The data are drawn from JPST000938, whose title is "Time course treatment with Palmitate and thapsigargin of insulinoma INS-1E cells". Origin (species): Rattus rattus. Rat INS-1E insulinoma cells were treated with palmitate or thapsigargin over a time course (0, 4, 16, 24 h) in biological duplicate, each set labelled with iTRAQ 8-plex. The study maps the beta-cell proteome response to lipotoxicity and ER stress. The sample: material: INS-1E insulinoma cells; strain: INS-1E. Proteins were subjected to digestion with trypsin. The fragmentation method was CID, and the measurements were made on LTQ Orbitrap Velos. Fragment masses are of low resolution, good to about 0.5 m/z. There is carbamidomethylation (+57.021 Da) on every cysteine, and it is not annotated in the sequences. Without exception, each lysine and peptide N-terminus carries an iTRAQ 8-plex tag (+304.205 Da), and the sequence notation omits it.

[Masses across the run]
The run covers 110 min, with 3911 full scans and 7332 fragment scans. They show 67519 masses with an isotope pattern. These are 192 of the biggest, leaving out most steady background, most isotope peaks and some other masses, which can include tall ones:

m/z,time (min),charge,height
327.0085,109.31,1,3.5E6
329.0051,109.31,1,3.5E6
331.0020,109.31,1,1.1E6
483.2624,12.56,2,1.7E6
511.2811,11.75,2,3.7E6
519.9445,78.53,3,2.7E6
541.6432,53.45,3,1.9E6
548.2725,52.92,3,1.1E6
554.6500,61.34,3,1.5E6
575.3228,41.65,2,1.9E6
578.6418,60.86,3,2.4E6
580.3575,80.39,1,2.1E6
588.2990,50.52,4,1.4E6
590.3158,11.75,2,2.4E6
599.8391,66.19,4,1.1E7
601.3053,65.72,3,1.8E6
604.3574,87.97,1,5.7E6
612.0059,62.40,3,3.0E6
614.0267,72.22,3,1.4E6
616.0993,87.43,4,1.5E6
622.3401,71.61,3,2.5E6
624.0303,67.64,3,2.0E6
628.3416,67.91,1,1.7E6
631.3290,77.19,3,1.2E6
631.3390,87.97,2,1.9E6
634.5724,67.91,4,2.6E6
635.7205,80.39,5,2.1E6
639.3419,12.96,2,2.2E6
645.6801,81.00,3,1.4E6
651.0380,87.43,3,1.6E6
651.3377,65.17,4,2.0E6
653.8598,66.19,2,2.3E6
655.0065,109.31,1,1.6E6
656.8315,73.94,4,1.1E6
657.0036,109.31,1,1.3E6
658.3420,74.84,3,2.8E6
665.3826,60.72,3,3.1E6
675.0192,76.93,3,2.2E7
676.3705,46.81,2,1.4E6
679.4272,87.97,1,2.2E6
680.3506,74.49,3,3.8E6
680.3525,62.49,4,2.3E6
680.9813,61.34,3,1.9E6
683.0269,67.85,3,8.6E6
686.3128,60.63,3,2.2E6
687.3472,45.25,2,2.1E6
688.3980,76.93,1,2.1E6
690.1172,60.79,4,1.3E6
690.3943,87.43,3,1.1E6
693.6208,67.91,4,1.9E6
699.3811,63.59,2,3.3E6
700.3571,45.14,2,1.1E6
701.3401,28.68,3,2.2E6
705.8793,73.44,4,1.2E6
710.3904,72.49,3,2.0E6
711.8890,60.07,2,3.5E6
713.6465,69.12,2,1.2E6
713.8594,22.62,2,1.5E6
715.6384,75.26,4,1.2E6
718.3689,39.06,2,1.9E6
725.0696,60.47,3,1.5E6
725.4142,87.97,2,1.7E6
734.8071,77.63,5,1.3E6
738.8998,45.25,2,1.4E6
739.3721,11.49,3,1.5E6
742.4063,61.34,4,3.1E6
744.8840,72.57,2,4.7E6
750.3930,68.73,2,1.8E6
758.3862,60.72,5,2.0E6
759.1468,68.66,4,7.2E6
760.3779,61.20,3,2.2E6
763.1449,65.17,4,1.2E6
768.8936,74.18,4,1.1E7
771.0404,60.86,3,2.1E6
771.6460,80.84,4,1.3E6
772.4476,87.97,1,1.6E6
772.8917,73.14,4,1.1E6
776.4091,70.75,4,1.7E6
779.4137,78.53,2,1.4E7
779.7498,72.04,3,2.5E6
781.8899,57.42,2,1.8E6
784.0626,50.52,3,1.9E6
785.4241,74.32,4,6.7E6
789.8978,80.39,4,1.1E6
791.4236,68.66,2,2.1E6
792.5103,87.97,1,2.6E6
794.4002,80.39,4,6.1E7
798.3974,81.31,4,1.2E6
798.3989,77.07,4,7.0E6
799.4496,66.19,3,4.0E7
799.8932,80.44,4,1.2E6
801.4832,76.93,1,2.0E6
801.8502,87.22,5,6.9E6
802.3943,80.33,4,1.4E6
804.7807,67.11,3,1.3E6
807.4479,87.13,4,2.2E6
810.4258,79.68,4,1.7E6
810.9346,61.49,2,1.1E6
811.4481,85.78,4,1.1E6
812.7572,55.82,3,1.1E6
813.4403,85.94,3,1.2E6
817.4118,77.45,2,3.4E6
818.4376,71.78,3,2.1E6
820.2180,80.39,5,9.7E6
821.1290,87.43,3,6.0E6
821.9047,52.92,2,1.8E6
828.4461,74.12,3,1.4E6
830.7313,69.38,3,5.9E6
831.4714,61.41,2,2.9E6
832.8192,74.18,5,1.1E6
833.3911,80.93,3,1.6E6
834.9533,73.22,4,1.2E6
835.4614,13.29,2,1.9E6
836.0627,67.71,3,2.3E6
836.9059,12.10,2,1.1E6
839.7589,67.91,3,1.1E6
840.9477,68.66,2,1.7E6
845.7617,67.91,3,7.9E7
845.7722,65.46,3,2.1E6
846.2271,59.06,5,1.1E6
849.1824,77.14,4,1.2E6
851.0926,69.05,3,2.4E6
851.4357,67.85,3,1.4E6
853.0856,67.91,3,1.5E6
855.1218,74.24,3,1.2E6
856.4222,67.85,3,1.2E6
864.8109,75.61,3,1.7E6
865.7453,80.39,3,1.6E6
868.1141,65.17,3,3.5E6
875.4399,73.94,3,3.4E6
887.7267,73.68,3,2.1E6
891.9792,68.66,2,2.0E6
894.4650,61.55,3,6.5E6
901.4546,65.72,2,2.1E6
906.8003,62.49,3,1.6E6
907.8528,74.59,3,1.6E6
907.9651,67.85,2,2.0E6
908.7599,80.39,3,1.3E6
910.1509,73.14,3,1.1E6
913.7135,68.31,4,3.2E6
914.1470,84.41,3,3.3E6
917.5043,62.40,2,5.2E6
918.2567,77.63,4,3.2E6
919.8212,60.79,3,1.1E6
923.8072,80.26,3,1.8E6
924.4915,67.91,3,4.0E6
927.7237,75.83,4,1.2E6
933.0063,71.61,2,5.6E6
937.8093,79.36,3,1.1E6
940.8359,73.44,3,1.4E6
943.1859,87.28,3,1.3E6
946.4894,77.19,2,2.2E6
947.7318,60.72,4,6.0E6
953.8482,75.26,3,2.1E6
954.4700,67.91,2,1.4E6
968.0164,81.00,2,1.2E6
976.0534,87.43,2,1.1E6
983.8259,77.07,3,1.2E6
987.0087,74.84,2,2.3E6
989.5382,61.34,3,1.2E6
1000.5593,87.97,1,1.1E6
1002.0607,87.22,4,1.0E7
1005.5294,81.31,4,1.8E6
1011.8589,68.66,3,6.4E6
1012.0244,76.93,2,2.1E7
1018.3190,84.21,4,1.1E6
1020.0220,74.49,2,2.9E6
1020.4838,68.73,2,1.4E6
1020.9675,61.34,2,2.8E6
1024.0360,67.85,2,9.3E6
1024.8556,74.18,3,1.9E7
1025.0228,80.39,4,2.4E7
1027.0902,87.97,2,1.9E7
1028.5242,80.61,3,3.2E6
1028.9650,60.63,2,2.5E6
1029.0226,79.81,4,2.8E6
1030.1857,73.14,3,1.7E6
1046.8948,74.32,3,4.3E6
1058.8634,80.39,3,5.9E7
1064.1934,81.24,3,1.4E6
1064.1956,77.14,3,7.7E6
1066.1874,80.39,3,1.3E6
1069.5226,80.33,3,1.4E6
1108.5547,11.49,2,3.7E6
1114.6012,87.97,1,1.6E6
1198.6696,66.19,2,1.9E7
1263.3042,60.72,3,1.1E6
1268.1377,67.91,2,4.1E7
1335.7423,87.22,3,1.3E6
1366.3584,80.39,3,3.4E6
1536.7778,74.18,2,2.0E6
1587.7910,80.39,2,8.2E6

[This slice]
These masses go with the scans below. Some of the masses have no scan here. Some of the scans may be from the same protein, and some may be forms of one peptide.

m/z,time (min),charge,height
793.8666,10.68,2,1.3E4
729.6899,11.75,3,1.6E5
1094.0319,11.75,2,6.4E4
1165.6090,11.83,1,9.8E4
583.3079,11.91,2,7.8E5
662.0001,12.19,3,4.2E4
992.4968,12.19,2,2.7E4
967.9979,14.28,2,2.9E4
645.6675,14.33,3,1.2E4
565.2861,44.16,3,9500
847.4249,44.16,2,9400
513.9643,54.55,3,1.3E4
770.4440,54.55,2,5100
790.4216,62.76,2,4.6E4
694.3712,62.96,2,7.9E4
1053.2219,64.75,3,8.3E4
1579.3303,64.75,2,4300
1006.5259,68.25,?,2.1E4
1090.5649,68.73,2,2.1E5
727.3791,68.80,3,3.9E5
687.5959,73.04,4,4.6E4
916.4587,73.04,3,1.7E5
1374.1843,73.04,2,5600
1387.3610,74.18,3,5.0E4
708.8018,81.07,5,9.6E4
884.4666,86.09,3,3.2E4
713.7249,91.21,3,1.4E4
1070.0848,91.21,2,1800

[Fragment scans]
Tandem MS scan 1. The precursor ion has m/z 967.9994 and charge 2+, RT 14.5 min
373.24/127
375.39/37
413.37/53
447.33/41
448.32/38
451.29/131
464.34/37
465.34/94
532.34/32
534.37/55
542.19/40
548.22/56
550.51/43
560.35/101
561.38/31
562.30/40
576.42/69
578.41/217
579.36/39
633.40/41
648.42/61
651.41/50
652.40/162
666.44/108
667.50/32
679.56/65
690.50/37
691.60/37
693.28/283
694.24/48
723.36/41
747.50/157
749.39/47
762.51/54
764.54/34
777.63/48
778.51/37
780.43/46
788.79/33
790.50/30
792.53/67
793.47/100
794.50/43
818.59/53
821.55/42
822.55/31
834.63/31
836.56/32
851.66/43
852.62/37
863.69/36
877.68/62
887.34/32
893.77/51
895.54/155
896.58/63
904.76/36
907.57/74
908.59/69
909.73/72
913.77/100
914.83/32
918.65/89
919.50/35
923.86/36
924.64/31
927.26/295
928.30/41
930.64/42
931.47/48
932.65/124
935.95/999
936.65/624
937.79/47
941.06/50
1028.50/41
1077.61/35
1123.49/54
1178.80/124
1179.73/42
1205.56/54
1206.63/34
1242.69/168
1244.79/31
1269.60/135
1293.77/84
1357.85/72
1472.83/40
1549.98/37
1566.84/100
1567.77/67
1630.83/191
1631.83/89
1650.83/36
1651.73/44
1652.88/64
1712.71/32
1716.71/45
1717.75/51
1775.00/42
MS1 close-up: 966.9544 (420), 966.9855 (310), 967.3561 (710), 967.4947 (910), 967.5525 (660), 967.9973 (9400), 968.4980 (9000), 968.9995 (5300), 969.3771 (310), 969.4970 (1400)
Match: GTDDSM(ox)TLQSQK
Conf.: 99%
Other contenders: none found
Protein: 18 kDa Sin3-associated polypeptide (Sap18, A0ABK0LBN4, Rattus norvegicus)
What each peak is:
451.29 → y1
560.35 → b3-H2O
578.41 → b3
579.36 → y2
648.42 → y3-H2O
666.44 → y3
667.50 → y3 M+1
693.28 → b4
694.24 → b4 M+1
762.51 → b5-H2O
780.43 → b5
794.50 → y4
907.57 → y5
927.26 → b6
928.30 → b6 M+1
1028.50 → b7
1123.49 → b8-H2O
1242.69 → y8
1269.60 → b9
1357.85 → y9
1472.83 → y10

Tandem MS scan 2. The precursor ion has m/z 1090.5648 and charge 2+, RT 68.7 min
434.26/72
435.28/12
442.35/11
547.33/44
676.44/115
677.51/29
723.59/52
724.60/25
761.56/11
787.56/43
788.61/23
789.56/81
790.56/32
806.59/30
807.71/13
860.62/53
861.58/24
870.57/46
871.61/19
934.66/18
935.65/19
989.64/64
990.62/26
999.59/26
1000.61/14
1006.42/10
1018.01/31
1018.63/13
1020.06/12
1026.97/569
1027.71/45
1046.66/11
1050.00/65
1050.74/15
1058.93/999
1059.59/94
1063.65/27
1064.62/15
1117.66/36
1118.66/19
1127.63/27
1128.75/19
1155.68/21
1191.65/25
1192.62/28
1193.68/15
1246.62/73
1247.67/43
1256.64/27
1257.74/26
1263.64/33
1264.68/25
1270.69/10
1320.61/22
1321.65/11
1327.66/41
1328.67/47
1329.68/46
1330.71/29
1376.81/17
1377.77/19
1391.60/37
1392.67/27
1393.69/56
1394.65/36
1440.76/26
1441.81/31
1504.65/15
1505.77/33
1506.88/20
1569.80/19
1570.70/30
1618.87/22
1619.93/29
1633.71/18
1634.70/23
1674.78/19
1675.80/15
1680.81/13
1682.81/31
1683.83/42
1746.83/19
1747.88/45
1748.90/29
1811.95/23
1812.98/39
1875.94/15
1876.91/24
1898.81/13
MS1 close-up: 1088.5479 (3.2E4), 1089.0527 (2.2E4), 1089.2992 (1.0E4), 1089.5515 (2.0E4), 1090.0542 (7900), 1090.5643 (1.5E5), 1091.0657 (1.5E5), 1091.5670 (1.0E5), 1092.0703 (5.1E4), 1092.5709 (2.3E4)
Match: EIEIAEQEM(ox)PALM(ox)ALR
Conf.: 99%
Other contenders: none found
Protein: Adenosylhomocysteinase-like 2 (Ahcyl2, A0A8I6ABA9, Rattus norvegicus)
What each peak is:
434.26 → b1
435.28 → b1 M+1
547.33 → b2
676.44 → b3
677.51 → b3 M+1
787.56 → y7
788.61 → y7 M+1
789.56 → b4
790.56 → b4 M+1
860.62 → b5
861.58 → b5 M+1
989.64 → b6
990.62 → b6 M+1
1063.65 → y9
1064.62 → y9 M+1
1117.66 → b7
1118.66 → b7 M+1
1191.65 → y10
1246.62 → b8
1247.67 → b8 M+1
1320.61 → y11
1321.65 → y11 M+1
1393.69 → b9
1394.65 → b9 M+1

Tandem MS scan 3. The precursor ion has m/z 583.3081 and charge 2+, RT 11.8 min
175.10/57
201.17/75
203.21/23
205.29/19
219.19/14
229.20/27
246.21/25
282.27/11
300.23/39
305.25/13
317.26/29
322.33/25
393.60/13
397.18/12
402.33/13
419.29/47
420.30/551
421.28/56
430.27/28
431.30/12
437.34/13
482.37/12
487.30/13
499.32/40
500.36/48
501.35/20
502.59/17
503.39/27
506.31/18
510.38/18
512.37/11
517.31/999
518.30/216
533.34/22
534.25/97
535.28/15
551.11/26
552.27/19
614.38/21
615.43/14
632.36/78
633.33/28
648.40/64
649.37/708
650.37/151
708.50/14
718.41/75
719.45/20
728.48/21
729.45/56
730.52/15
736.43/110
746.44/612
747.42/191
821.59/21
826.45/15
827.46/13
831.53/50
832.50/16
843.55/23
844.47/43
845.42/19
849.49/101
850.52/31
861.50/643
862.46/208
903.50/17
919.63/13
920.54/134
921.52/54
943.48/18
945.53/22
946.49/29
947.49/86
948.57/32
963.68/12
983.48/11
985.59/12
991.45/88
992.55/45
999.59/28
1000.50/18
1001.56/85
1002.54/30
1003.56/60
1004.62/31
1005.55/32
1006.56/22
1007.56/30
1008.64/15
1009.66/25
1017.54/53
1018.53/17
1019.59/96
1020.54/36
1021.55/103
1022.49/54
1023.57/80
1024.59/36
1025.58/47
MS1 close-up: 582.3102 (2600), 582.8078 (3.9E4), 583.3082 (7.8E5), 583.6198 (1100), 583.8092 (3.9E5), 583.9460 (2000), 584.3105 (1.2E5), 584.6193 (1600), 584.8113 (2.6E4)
Match: DNDSLAAR
Conf.: 99%
Other contenders: none found
Protein: Delta-1-pyrroline-5-carboxylate synthase (Aldh18a1, A0A8I6AAN3, Rattus norvegicus)
What each peak is:
175.10 → y1
229.20 → y2-NH3
246.21 → y2
300.23 → y3-NH3
317.26 → y3
420.30 → b1
421.28 → b1 M+1
430.27 → y4
499.32 → y5-H2O
500.36 → y5-NH3
501.35 → y5-NH3 M+1
517.31 → y5
518.30 → y5 M+1
534.25 → b2
535.28 → b2 M+1
614.38 → y6-H2O
649.37 → b3
650.37 → b3 M+1
718.41 → b4-H2O
728.48 → y7-H2O
729.45 → y7-NH3
730.52 → y7-NH3 M+1
736.43 → b4
746.44 → y7
747.42 → y7 M+1
831.53 → b5-H2O
849.49 → b5
850.52 → b5 M+1
920.54 → b6
921.52 → b6 M+1
991.45 → b7
992.55 → b7 M+1

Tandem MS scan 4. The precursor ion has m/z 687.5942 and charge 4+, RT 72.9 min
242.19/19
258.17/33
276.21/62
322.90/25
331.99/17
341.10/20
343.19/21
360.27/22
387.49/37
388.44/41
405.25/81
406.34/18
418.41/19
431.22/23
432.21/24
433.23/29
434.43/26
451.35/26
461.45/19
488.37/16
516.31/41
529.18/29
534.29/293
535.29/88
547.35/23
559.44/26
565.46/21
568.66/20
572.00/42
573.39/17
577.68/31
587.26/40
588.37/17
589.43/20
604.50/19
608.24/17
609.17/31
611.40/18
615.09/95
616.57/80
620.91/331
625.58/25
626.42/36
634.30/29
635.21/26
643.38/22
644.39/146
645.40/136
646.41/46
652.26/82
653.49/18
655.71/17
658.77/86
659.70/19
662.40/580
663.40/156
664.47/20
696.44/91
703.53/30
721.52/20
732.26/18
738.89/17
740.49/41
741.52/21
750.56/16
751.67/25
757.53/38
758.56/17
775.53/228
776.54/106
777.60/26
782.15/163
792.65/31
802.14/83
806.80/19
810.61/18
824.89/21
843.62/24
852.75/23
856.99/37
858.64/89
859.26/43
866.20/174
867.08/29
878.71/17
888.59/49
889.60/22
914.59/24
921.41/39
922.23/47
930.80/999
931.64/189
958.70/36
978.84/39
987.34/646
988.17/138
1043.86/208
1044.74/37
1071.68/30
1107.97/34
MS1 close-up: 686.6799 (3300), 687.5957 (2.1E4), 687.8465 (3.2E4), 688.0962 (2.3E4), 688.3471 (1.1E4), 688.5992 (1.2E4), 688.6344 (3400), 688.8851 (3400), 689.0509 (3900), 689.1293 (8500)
Match: ELSSAESQLHDTQELLQEETR
Conf.: 99%
Other contenders: none found
Protein: Myosin heavy chain 14 (Myh14, A0A8I6A9A3, Rattus norvegicus)
What each peak is:
258.17 → y2-H2O
276.21 → y2
405.25 → y3
516.31 → y4-H2O
534.29 → y4
535.29 → y4 M+1
547.35 → b2
615.09 → y10-H2O²⁺
644.39 → y5-H2O
662.40 → y5
663.40 → y5 M+1
721.52 → b4
775.53 → y6
776.54 → y6 M+1
802.14 → b12²⁺
866.20 → b13²⁺
888.59 → y7
889.60 → y7 M+1
930.80 → b14²⁺
987.34 → b15²⁺
1043.86 → b16²⁺

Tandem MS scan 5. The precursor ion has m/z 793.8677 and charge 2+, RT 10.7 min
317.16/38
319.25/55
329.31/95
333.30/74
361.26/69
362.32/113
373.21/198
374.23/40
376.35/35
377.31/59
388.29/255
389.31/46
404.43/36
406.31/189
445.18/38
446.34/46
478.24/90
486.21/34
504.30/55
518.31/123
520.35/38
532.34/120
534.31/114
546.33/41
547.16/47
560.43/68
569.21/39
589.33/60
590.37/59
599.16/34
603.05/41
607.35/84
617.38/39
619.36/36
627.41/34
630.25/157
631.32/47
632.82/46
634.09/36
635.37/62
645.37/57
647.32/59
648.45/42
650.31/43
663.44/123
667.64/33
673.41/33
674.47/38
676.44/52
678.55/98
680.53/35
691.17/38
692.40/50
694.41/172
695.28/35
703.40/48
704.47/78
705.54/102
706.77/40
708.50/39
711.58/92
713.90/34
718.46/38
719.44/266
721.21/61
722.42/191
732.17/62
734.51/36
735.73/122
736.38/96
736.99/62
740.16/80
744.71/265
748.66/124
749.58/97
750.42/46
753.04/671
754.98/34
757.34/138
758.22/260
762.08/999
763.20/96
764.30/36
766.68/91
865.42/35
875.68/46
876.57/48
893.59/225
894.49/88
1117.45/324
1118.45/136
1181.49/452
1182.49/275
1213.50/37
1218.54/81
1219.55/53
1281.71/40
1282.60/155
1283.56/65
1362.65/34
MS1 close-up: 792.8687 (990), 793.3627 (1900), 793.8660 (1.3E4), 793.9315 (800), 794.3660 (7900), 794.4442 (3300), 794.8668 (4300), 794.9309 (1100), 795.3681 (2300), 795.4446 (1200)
Match: TPSTSDM(ox)GEEGR
Conf.: 90%
Other contenders: none found
Protein: NCK-associated protein 5-like (Nckap5l, A0A0G2K5W1, Rattus norvegicus)
What each peak is:
361.26 → y3
406.31 → b1
663.44 → a4
673.41 → b4-H2O
676.44 → y6-H2O
694.41 → y6
695.28 → y6 M+1
893.59 → b6
894.49 → b6 M+1
1181.49 → y11
1182.49 → y11 M+1

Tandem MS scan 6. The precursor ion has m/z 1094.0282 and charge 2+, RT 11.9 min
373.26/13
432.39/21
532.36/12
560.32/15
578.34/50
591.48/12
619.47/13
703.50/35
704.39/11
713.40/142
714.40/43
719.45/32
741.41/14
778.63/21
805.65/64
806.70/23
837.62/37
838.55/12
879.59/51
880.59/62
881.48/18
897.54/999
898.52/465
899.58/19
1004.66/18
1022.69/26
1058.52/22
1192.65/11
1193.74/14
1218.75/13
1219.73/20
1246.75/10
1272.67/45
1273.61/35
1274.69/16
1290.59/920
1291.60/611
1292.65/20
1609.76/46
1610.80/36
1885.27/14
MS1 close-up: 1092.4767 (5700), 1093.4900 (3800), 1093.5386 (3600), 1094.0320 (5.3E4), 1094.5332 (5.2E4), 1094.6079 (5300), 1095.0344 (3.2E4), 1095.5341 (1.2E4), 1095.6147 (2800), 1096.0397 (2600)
Match: TGDSPAGREDPPAAEEQR
Conf.: 90%
Other contenders: none found
Protein: Proline rich transmembrane protein 1B (Prrt1b, M0RCN8, Rattus norvegicus)
What each peak is:
432.39 → y3
560.32 → b3-H2O
578.34 → b3
703.50 → y6
704.39 → y6 M+1
713.40 → y13²⁺
778.63 → b13²⁺
879.59 → y8-H2O
880.59 → y8-NH3
881.48 → y8-NH3 M+1
897.54 → y8
898.52 → y8 M+1
1272.67 → b10-H2O
1290.59 → b10
1291.60 → b10 M+1

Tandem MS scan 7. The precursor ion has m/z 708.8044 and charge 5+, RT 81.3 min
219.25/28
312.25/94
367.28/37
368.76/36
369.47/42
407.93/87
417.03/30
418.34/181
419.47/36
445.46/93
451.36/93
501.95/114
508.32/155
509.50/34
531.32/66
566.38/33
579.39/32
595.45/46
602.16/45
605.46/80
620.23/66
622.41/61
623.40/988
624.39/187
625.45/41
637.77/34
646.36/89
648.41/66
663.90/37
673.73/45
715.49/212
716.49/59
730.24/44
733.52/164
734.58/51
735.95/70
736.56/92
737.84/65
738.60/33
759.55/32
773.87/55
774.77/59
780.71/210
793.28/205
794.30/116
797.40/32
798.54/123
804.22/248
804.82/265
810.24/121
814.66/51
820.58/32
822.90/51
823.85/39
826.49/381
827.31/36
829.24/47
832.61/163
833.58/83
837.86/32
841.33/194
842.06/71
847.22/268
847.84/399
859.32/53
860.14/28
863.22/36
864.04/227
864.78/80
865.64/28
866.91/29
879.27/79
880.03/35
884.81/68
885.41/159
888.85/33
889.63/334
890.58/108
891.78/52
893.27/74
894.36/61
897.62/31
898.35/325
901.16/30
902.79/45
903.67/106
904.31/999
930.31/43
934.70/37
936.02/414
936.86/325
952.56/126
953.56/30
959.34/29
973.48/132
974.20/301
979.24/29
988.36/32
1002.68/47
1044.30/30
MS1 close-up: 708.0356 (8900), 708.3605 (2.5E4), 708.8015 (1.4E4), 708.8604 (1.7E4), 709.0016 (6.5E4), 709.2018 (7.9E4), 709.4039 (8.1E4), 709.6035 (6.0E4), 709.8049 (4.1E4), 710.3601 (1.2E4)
Match: ILDSVGIEADDERLNKVISELNGK
Conf.: 99%
Other contenders: none found
Protein: Large ribosomal subunit protein P2 (Rplp2, P02401, Rattus norvegicus)
What each peak is:
418.34 → b1
419.47 → b1 M+1
445.46 → b6²⁺
451.36 → y1
508.32 → y2
509.50 → y2 M+1
605.46 → y3-NH3
622.41 → y3
646.36 → b3
715.49 → b4-H2O
716.49 → b4-H2O M+1
733.52 → b4
734.58 → b4 M+1
793.28 → b16³⁺
826.49 → b17³⁺
832.61 → b5
833.58 → b5 M+1
864.04 → b18³⁺
889.63 → b6
890.58 → b6 M+1
936.02 → b20³⁺
1002.68 → b7

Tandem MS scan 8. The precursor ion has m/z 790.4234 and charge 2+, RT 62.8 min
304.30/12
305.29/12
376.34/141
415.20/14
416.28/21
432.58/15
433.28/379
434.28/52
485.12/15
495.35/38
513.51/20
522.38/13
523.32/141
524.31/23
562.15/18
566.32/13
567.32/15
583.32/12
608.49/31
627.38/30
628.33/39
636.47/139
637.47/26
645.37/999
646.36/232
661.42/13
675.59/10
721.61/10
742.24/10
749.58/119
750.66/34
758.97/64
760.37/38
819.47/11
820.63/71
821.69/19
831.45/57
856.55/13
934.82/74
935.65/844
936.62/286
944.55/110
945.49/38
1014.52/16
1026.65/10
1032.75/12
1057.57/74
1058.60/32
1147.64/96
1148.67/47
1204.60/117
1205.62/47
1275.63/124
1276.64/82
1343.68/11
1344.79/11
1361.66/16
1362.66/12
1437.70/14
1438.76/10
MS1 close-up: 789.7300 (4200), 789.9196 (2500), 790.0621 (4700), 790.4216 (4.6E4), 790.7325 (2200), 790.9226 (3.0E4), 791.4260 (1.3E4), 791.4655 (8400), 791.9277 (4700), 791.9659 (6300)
Match: AFILADPDGSNR
Conf.: 99%
Other contenders: none found
Protein: Neutral ceramidase (Asah2, Q91XT9, Rattus norvegicus)
What each peak is:
376.34 → b1 or y3
433.28 → y4
434.28 → y4 M+1
495.35 → a2
523.32 → b2
524.31 → b2 M+1
608.49 → a3
627.38 → y6-H2O
628.33 → y6-NH3
636.47 → b3
637.47 → b3 M+1
645.37 → y6
646.36 → y6 M+1
749.58 → b4
750.66 → b4 M+1
760.37 → y7
820.63 → b5
821.69 → b5 M+1
831.45 → y8
935.65 → b6
936.62 → b6 M+1
944.55 → y9
945.49 → y9 M+1
1057.57 → y10
1058.60 → y10 M+1
1147.64 → b8
1148.67 → b8 M+1
1204.60 → y11
1205.62 → y11 M+1

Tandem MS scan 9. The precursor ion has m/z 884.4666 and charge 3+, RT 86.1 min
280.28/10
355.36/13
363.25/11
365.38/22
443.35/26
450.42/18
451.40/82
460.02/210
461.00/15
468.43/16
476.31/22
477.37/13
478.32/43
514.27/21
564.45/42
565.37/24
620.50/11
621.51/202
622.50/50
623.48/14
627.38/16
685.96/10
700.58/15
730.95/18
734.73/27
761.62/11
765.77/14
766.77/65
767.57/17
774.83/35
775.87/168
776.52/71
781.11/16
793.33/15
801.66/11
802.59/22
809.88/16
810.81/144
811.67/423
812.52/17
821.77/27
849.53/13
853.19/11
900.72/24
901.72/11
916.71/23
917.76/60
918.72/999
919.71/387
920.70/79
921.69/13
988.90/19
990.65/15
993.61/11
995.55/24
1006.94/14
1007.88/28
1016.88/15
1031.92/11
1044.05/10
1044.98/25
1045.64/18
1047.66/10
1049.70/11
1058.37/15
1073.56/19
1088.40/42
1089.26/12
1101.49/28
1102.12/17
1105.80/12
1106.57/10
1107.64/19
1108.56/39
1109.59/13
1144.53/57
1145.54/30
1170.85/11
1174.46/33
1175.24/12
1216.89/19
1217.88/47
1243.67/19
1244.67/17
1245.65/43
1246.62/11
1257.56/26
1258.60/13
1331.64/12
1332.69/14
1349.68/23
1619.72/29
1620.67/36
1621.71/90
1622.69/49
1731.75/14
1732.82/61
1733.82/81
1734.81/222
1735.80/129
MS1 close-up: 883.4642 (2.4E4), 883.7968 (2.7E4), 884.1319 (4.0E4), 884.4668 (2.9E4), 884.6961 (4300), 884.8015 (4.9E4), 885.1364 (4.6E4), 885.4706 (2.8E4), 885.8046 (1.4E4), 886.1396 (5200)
Match: GDLALSGNLSNLYAM(diox)TQDK
Conf.: 40%
Other contenders: none found
Protein: Plexin-B2 (Plxnb2, A6K7K6, Rattus norvegicus), if the peptide is right
What each peak is:
451.40 → y1
460.02 → b7²⁺
564.45 → b9-H2O²⁺
810.81 → y11²⁺
811.67 → b13²⁺
918.72 → b7
919.71 → b7 M+1
1088.40 → y17²⁺
1174.46 → y7-H2O
1619.72 → y11
1620.67 → y11 M+1
1733.82 → y12

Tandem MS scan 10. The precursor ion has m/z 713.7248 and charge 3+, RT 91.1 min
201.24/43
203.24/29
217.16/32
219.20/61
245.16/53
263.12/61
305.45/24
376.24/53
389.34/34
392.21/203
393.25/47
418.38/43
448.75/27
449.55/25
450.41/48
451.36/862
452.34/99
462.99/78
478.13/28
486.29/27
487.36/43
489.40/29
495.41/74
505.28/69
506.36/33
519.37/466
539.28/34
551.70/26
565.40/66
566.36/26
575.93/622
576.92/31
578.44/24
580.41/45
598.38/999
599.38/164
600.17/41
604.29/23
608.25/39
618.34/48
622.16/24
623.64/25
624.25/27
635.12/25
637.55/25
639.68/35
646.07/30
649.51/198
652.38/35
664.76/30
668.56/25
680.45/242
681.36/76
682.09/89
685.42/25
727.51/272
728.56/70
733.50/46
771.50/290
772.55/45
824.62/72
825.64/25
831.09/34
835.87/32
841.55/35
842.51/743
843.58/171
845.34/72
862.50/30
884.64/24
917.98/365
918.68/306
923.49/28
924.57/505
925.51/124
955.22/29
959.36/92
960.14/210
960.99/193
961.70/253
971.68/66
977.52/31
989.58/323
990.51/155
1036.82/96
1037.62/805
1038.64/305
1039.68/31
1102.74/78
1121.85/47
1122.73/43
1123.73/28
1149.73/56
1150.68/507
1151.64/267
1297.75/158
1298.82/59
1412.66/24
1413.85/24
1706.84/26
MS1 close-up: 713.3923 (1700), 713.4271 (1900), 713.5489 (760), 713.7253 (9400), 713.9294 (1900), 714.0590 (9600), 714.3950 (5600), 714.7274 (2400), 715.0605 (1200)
Match: M(ox)LDPFLLFDEFK
Conf.: 99%
Other contenders: none found
Protein: Pirin (Pir, Q5M827, Rattus norvegicus)
What each peak is:
451.36 → y1
495.41 → y5²⁺
519.37 → b6²⁺
565.40 → b2
566.36 → b2 M+1
575.93 → b7²⁺
580.41 → y2-H2O
598.38 → y2
599.38 → y2 M+1
649.51 → b8²⁺
652.38 → a3
680.45 → b3
681.36 → b3 M+1
682.09 → y8²⁺
727.51 → y3
728.56 → y3 M+1
771.50 → b10²⁺
842.51 → y4
843.58 → y4 M+1
924.57 → b5
925.51 → b5 M+1
989.58 → y5
990.51 → y5 M+1
1037.62 → b6
1038.64 → b6 M+1
1102.74 → y6
1150.68 → b7
1151.64 → b7 M+1
1297.75 → b8
1298.82 → b8 M+1

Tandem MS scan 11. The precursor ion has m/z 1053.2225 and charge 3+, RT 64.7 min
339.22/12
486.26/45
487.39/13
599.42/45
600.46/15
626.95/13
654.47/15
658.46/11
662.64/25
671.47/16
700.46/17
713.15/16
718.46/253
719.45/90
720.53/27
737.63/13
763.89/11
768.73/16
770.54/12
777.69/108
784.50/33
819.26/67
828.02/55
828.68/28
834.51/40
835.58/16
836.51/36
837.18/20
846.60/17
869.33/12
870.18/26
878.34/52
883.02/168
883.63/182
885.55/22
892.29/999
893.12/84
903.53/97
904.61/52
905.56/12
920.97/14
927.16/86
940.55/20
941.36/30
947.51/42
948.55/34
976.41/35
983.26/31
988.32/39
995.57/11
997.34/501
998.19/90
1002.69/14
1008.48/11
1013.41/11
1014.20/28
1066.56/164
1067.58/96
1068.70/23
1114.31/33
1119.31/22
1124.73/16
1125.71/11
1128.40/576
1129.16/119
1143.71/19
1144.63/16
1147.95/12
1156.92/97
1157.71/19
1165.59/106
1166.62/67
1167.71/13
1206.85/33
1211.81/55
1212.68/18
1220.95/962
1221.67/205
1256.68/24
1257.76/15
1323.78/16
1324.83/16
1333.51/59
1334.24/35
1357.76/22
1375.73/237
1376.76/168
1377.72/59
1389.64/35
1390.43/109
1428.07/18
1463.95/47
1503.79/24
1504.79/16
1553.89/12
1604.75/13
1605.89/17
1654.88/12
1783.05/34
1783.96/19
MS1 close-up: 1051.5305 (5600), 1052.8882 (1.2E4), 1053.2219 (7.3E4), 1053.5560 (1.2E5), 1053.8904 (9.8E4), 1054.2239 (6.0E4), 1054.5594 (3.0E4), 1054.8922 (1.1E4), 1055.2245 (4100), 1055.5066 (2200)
Match: KEEEQATETQPIVYAPISASSASI
Conf.: 99%
Other contenders: none found
Protein: Clathrin heavy chain (Cltc, A0ABK0LMT5, Rattus norvegicus)
What each peak is:
662.64 → b6²⁺
777.69 → b8²⁺
828.02 → b9²⁺
883.02 → b10-H2O²⁺
885.55 → y10-H2O
892.29 → b10²⁺
903.53 → y10
904.61 → y10 M+1
940.55 → b11²⁺
997.34 → b12²⁺
1066.56 → y11
1067.58 → y11 M+1
1128.40 → b14²⁺
1165.59 → y12
1166.62 → y12 M+1
1357.76 → y14-H2O
1375.73 → y14
1376.76 → y14 M+1
1503.79 → y15
1504.79 → y15 M+1
1783.05 → b10
1783.96 → b10 M+1

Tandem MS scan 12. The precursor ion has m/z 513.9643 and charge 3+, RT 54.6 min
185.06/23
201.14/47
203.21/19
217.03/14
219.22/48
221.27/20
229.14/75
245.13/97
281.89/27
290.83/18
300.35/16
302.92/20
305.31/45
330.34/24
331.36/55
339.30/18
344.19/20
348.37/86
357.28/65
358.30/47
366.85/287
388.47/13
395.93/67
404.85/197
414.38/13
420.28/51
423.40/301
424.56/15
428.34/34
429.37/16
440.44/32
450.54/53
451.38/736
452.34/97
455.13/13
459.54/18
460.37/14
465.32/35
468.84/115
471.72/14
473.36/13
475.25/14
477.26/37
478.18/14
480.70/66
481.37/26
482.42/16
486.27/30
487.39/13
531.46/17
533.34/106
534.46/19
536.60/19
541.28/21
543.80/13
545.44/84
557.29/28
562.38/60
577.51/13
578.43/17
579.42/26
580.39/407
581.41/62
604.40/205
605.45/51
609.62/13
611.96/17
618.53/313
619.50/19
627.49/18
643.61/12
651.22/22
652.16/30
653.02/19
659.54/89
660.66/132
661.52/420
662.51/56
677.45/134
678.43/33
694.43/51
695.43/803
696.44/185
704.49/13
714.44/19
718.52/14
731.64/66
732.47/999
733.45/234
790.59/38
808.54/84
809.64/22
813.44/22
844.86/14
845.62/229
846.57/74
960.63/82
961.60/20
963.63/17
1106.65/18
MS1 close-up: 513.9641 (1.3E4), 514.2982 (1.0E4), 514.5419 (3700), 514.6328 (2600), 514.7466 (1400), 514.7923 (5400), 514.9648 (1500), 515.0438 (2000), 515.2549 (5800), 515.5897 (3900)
Match: DLAGALDEK
Conf.: 99%
Other contenders: none found
Protein: Similar to ADP-ribosylation factor-like 10B (Predicted) (Arl8a, A6ICE2, Rattus norvegicus)
What each peak is:
331.36 → b4²⁺
348.37 → y3²⁺
366.85 → b5²⁺
404.85 → y4²⁺
420.28 → b1
423.40 → b6²⁺
440.44 → y5²⁺
451.38 → y1
452.34 → y1 M+1
468.84 → y6²⁺
533.34 → b2
534.46 → b2 M+1
545.44 → b8²⁺
562.38 → y2-H2O
580.39 → y2
581.41 → y2 M+1
604.40 → b3
605.45 → b3 M+1
661.52 → b4
662.51 → b4 M+1
677.45 → y3-H2O
695.43 → y3
696.44 → y3 M+1
732.47 → b5
733.45 → b5 M+1
808.54 → y4
809.64 → y4 M+1
845.62 → b6
846.57 → b6 M+1
960.63 → b7
961.60 → b7 M+1

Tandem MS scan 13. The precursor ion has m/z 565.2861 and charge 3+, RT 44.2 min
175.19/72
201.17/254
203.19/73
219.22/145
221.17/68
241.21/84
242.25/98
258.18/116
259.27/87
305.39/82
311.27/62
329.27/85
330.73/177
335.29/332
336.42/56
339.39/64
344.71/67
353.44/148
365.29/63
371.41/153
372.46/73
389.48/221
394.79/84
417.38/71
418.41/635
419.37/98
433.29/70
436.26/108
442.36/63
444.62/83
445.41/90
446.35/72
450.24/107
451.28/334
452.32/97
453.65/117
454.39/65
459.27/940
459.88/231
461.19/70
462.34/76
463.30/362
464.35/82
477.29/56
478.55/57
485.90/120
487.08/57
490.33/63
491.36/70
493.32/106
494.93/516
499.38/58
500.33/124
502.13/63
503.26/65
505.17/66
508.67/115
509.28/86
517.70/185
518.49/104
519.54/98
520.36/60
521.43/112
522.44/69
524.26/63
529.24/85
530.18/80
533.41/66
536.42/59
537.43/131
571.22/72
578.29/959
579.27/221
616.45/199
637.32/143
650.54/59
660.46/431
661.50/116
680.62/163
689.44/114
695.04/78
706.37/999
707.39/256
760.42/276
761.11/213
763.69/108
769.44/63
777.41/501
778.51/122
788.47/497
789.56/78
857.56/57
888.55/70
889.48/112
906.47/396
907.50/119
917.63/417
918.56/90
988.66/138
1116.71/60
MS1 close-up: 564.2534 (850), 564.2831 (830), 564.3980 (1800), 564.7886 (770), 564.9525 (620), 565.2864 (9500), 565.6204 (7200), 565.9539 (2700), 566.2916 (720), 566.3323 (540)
Match: LELQEAQDQCR
Conf.: 99%
Other contenders: none found
Protein: CAP-GLY domain containing linker protein 2 (Clip2, G3V949, Rattus norvegicus)
What each peak is:
175.19 → y1
335.29 → y2
389.48 → y6²⁺
418.41 → b1
419.37 → b1 M+1
453.65 → y7²⁺
459.27 → b5²⁺
463.30 → y3
464.35 → y3 M+1
485.90 → b6-H2O²⁺
494.93 → b6²⁺
517.70 → y8²⁺
578.29 → y4
579.27 → y4 M+1
616.45 → b8²⁺
660.46 → b3
661.50 → b3 M+1
680.62 → b9²⁺
706.37 → y5
707.39 → y5 M+1
760.42 → b10²⁺ or y6-NH3
777.41 → y6
778.51 → y6 M+1
788.47 → b4
789.56 → b4 M+1
906.47 → y7
907.50 → y7 M+1
917.63 → b5
918.56 → b5 M+1
988.66 → b6
1116.71 → b7

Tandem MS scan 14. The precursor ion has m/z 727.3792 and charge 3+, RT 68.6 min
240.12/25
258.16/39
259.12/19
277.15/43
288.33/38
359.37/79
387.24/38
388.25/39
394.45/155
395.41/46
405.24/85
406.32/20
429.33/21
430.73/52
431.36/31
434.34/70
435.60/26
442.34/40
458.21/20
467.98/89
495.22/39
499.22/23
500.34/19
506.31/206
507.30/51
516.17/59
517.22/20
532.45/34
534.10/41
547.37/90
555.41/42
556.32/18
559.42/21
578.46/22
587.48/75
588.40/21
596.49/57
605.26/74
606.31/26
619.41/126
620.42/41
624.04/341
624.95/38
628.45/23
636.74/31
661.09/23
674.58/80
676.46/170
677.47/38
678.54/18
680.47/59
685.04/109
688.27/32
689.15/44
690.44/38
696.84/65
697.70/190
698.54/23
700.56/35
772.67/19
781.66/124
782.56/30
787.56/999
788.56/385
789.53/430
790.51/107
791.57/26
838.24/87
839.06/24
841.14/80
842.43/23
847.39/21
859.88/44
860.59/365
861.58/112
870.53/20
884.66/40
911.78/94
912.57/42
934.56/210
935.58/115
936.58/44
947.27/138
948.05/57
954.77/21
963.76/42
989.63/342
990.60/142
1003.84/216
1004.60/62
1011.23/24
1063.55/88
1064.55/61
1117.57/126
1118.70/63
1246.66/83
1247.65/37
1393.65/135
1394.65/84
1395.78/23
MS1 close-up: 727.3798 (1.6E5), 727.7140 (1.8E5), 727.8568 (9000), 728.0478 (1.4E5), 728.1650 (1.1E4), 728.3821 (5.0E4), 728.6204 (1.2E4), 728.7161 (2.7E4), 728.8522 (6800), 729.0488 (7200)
The same neutral mass as scan 2, in a different charge state and at about the same time. Shared peaks include scan 2's b4, b5, b6, b7, b8, b9, y7 and y9.
Match: EIEIAEQEM(ox)PALM(ox)ALR
Conf.: 99%
Other contenders: none found
Protein: Adenosylhomocysteinase-like 2 (Ahcyl2, A0A8I6ABA9, Rattus norvegicus)
What each peak is:
288.33 → y2
359.37 → y3
394.45 → y7²⁺
434.34 → b1
467.98 → y8²⁺
506.31 → y4
507.30 → y4 M+1
532.45 → y9²⁺
547.37 → b2
596.49 → y10²⁺
619.41 → y5
620.42 → y5 M+1
624.04 → b8²⁺
676.46 → b3
677.47 → b3 M+1
690.44 → y6
697.70 → b9²⁺
781.66 → b11²⁺
787.56 → y7
788.56 → y7 M+1
789.53 → b4
790.51 → b4 M+1
838.24 → b12²⁺
860.59 → b5
861.58 → b5 M+1
911.78 → b13²⁺
934.56 → y8
935.58 → y8 M+1
947.27 → b14²⁺
989.63 → b6
990.60 → b6 M+1
1003.84 → b15²⁺
1063.55 → y9
1064.55 → y9 M+1
1117.57 → b7
1118.70 → b7 M+1
1246.66 → b8
1247.65 → b8 M+1
1393.65 → b9
1394.65 → b9 M+1

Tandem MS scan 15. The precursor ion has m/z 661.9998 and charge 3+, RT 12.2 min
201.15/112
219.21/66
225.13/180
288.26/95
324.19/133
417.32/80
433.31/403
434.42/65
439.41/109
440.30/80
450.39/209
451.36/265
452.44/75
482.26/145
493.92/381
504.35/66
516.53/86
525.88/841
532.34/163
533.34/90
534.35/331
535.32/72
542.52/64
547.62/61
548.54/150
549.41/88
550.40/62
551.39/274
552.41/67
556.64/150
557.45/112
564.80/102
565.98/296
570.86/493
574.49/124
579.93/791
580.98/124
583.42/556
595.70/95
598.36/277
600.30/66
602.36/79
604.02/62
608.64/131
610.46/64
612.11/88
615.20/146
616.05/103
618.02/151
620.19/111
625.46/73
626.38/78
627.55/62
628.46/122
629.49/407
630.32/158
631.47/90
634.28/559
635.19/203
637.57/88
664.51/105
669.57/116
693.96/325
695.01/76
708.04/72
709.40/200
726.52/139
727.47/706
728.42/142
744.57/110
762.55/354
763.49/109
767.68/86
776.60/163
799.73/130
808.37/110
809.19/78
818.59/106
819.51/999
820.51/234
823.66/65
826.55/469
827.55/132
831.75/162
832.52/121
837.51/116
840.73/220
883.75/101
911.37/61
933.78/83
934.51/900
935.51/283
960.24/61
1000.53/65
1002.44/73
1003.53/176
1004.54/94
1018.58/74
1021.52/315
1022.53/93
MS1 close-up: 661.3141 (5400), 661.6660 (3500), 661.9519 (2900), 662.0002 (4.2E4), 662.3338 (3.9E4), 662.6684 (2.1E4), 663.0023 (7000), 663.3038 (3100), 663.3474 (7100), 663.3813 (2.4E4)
Match: QVDGDN(deam)SHVEM(ox)K
Conf.: 99%
Other contenders: none found
Protein: Transferrin receptor protein 1 (Tfrc, Q99376, Rattus norvegicus)
What each peak is:
433.31 → b1
451.36 → y1
452.44 → y1 M+1
504.35 → a2
525.88 → y6²⁺
532.34 → b2
570.86 → b8-H2O²⁺
579.93 → b8²⁺
583.42 → y7²⁺
598.36 → y2
629.49 → b9²⁺
669.57 → y9²⁺
693.96 → b10²⁺
709.40 → y3-H2O
727.47 → y3
728.42 → y3 M+1
767.68 → b11²⁺ or y11-H2O²⁺
776.60 → y11²⁺
819.51 → b5
820.51 → b5 M+1
826.55 → y4
827.55 → y4 M+1
934.51 → b6
935.51 → b6 M+1
1003.53 → b7-H2O
1004.54 → b7-H2O M+1
1021.52 → b7
1022.53 → b7 M+1

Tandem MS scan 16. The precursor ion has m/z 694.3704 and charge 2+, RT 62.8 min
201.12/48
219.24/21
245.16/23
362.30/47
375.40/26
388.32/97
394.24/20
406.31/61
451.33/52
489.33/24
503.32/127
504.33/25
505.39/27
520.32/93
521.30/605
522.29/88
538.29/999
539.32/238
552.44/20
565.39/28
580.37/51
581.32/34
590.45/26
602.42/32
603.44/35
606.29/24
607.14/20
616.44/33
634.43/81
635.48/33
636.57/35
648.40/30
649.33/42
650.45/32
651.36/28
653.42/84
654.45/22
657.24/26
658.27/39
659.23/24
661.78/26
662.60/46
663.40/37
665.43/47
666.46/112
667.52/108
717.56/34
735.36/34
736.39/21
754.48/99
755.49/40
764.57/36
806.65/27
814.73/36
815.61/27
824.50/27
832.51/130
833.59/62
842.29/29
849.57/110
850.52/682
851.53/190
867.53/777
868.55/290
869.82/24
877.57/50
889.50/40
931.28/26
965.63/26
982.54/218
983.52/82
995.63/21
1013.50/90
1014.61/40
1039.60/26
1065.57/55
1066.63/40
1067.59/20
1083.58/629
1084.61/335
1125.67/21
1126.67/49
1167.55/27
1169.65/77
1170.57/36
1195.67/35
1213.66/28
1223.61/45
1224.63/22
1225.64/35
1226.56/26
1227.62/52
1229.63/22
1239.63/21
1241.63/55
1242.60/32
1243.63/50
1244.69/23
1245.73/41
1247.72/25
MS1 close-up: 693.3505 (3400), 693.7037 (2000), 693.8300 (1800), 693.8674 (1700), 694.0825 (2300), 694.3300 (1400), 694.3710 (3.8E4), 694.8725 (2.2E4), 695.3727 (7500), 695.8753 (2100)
Match: TDLTDYLSR
Conf.: 99%
Other contenders: none found
Protein: Cytochrome b-c1 complex subunit 1, mitochondrial (Uqcrc1, Q68FY0, Rattus norvegicus)
What each peak is:
245.16 → y2-NH3
375.40 → y3
406.31 → b1
503.32 → b2-H2O
520.32 → y4-H2O
521.30 → b2
522.29 → b2 M+1
538.29 → y4
539.32 → y4 M+1
616.44 → b3-H2O
634.43 → b3
635.48 → b3 M+1
653.42 → y5
654.45 → y5 M+1
717.56 → b4-H2O
754.48 → y6
755.49 → y6 M+1
832.51 → b5-H2O
833.59 → b5-H2O M+1
849.57 → y7-H2O
850.52 → b5
851.53 → b5 M+1
867.53 → y7
868.55 → y7 M+1
982.54 → y8
983.52 → y8 M+1
995.63 → b6-H2O
1013.50 → b6
1014.61 → b6 M+1
1126.67 → b7
1195.67 → b8-H2O
1213.66 → b8

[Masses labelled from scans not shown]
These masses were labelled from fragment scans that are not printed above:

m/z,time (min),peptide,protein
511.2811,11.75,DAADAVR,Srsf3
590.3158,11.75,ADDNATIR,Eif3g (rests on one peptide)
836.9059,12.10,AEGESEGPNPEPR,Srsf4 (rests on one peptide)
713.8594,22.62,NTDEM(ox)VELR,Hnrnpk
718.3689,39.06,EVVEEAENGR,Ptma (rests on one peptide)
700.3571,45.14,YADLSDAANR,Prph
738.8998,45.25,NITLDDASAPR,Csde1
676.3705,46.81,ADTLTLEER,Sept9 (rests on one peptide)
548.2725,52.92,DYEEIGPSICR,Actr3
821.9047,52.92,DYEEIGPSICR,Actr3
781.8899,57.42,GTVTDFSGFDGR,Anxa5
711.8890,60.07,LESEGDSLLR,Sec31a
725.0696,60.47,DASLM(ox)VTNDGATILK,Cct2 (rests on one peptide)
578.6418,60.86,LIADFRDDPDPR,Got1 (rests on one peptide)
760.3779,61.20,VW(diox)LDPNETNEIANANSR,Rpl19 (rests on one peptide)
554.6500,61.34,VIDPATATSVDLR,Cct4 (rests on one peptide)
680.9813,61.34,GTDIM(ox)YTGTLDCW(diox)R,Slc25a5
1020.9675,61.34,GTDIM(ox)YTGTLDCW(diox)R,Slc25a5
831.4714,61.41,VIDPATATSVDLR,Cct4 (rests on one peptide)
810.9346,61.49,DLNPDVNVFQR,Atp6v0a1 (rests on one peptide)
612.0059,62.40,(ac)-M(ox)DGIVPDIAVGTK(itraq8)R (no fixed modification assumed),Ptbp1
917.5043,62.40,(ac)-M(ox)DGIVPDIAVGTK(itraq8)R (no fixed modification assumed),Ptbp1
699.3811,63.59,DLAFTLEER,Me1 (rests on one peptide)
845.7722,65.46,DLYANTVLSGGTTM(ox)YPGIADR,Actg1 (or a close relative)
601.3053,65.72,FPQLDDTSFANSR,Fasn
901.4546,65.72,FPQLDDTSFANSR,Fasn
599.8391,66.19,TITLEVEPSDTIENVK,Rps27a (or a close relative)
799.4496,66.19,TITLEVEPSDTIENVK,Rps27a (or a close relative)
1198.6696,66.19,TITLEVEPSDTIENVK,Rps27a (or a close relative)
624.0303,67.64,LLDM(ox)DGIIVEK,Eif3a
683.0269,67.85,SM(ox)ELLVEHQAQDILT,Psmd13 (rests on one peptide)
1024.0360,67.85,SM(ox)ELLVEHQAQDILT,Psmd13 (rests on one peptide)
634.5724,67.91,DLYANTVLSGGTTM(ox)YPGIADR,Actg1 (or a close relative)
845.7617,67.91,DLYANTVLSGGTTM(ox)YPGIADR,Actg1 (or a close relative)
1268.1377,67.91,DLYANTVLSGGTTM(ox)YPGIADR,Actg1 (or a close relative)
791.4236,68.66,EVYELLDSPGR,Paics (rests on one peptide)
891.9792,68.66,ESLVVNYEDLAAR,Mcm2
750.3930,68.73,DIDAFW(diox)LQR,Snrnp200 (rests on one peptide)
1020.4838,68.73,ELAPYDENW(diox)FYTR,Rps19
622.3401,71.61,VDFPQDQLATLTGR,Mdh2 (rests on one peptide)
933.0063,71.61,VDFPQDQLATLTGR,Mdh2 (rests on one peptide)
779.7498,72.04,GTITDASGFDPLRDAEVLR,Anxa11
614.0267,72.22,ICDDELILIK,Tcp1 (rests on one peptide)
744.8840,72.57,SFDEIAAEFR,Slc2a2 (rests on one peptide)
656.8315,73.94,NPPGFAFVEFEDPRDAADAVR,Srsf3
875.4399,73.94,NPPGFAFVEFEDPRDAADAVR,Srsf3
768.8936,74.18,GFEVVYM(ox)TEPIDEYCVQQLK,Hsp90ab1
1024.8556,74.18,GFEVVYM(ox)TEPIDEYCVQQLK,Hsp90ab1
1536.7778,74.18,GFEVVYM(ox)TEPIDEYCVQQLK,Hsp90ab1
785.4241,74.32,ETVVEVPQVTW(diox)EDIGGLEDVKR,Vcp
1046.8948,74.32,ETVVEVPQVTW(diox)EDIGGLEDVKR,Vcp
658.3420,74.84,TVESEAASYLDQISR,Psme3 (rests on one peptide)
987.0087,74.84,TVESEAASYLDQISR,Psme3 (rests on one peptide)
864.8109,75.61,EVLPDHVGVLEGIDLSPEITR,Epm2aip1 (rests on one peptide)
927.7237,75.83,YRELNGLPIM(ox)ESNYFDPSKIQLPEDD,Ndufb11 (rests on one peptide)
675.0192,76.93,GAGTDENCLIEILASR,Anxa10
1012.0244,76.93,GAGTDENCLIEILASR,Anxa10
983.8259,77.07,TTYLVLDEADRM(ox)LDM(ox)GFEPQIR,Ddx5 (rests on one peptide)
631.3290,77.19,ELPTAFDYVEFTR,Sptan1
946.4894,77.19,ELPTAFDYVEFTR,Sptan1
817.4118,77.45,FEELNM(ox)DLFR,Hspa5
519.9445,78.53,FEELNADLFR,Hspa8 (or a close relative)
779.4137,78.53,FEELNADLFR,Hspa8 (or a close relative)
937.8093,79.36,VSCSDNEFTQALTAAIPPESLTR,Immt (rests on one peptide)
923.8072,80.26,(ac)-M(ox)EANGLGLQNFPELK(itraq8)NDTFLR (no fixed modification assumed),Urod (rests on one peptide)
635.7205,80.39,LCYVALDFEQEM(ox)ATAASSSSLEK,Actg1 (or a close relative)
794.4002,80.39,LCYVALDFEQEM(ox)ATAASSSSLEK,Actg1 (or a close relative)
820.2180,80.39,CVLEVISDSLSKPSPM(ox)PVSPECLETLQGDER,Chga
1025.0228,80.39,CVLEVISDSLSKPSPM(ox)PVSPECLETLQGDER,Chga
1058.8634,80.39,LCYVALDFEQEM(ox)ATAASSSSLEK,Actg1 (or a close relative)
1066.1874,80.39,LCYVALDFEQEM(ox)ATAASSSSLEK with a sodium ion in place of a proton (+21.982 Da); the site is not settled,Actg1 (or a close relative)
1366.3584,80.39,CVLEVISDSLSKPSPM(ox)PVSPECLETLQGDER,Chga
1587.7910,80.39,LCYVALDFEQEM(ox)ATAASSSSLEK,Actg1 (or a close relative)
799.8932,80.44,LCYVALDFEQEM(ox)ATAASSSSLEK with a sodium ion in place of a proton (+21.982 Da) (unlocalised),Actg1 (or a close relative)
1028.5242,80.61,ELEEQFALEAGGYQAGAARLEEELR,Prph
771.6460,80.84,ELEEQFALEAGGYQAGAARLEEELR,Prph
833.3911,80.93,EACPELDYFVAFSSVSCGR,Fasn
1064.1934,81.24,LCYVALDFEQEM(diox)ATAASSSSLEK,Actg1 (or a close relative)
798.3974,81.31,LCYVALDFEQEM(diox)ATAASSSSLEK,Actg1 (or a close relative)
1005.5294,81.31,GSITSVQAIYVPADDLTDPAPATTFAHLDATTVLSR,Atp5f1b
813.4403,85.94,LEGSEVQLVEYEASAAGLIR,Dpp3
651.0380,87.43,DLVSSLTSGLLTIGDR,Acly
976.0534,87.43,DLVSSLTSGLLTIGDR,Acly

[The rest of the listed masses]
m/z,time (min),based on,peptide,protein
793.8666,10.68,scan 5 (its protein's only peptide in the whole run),TPSTSDM(ox)GEEGR,Nckap5l (rests on one peptide)
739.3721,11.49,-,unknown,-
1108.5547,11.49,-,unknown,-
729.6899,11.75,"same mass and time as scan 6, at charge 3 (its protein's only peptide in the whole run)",TGDSPAGREDPPAAEEQR,Prrt1b (rests on one peptide)
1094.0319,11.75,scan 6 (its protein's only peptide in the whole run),TGDSPAGREDPPAAEEQR,Prrt1b (rests on one peptide)
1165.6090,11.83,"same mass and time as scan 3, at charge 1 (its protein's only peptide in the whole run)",DNDSLAAR,Aldh18a1 (rests on one peptide)
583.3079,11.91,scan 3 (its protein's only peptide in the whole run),DNDSLAAR,Aldh18a1 (rests on one peptide)
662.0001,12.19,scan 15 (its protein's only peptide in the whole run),QVDGDN(deam)SHVEM(ox)K,Tfrc (rests on one peptide)
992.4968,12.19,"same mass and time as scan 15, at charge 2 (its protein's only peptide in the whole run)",QVDGDN(deam)SHVEM(ox)K,Tfrc (rests on one peptide)
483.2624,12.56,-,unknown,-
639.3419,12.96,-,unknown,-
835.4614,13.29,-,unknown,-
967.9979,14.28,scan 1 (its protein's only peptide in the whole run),GTDDSM(ox)TLQSQK,Sap18 (rests on one peptide)
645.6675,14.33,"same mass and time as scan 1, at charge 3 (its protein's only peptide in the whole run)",GTDDSM(ox)TLQSQK,Sap18 (rests on one peptide)
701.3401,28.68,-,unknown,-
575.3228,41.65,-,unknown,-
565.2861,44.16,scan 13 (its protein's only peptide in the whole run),LELQEAQDQCR,Clip2 (rests on one peptide)
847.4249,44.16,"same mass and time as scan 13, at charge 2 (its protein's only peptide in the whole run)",LELQEAQDQCR,Clip2 (rests on one peptide)
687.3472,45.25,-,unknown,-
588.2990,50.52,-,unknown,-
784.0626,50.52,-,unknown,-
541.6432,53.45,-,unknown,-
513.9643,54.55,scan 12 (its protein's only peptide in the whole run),DLAGALDEK,Arl8a (rests on one peptide)
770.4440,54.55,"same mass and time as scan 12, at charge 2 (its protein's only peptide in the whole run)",DLAGALDEK,Arl8a (rests on one peptide)
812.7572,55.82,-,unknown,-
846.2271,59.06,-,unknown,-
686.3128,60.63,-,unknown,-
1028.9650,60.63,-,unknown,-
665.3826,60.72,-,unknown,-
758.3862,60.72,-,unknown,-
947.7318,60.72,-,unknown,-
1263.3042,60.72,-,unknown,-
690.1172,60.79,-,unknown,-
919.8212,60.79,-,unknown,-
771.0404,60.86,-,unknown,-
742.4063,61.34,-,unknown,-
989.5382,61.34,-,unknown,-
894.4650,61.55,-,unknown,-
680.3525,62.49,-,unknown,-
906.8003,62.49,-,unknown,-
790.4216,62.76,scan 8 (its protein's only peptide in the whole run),AFILADPDGSNR,Asah2 (rests on one peptide)
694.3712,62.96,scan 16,TDLTDYLSR,Uqcrc1
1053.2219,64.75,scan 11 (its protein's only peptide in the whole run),KEEEQATETQPIVYAPISASSASI,Cltc (rests on one peptide)
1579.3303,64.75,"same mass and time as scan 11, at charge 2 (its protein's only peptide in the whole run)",KEEEQATETQPIVYAPISASSASI,Cltc (rests on one peptide)
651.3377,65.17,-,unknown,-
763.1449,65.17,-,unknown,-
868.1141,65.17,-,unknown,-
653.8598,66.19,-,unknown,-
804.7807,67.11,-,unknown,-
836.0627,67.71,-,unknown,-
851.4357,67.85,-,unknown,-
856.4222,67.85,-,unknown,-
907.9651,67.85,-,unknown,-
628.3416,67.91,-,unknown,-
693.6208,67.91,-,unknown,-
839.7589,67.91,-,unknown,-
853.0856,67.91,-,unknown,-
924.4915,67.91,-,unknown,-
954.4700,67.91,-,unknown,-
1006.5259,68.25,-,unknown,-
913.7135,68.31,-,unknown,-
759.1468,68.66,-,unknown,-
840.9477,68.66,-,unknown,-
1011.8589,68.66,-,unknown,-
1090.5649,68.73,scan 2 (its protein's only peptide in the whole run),EIEIAEQEM(ox)PALM(ox)ALR,Ahcyl2 (rests on one peptide)
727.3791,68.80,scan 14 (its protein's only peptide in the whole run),EIEIAEQEM(ox)PALM(ox)ALR,Ahcyl2 (rests on one peptide)
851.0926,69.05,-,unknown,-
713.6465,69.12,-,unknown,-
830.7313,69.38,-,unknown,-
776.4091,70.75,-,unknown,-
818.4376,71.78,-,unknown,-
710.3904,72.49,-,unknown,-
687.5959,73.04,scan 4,ELSSAESQLHDTQELLQEETR,Myh14
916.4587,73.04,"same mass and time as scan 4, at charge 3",ELSSAESQLHDTQELLQEETR,Myh14
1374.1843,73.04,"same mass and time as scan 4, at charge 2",ELSSAESQLHDTQELLQEETR,Myh14
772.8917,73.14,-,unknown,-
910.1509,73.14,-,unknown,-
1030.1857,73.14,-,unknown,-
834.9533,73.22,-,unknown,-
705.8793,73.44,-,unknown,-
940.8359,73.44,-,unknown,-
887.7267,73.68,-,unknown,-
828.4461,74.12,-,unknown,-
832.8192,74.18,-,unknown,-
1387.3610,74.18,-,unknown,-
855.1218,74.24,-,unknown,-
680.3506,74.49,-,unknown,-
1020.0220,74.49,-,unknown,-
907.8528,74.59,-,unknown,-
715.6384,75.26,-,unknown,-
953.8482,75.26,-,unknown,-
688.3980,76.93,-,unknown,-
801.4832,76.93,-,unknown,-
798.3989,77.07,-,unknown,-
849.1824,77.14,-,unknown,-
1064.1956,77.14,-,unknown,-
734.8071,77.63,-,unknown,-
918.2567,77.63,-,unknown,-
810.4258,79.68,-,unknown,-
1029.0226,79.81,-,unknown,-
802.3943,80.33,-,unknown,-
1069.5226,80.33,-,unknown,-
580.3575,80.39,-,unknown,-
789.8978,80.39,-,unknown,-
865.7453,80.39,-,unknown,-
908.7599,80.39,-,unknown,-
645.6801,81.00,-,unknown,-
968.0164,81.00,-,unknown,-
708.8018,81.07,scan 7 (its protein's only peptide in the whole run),ILDSVGIEADDERLNKVISELNGK,Rplp2 (rests on one peptide)
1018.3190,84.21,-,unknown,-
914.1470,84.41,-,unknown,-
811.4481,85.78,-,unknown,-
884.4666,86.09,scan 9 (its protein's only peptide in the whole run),GDLALSGNLSNLYAM(diox)TQDK (only a guess),"Plxnb2, if the peptide is right (rests on one peptide)"
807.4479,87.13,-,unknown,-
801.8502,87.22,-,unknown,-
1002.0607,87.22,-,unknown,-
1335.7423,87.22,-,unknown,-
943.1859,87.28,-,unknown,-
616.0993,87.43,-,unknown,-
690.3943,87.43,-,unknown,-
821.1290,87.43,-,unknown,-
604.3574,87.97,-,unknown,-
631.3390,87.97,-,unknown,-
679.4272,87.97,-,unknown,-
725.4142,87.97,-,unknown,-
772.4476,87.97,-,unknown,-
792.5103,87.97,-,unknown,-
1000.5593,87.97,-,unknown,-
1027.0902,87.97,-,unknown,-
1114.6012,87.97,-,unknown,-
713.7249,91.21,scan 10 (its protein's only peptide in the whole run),M(ox)LDPFLLFDEFK,Pir (rests on one peptide)
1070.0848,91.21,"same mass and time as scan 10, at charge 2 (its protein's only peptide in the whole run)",M(ox)LDPFLLFDEFK,Pir (rests on one peptide)
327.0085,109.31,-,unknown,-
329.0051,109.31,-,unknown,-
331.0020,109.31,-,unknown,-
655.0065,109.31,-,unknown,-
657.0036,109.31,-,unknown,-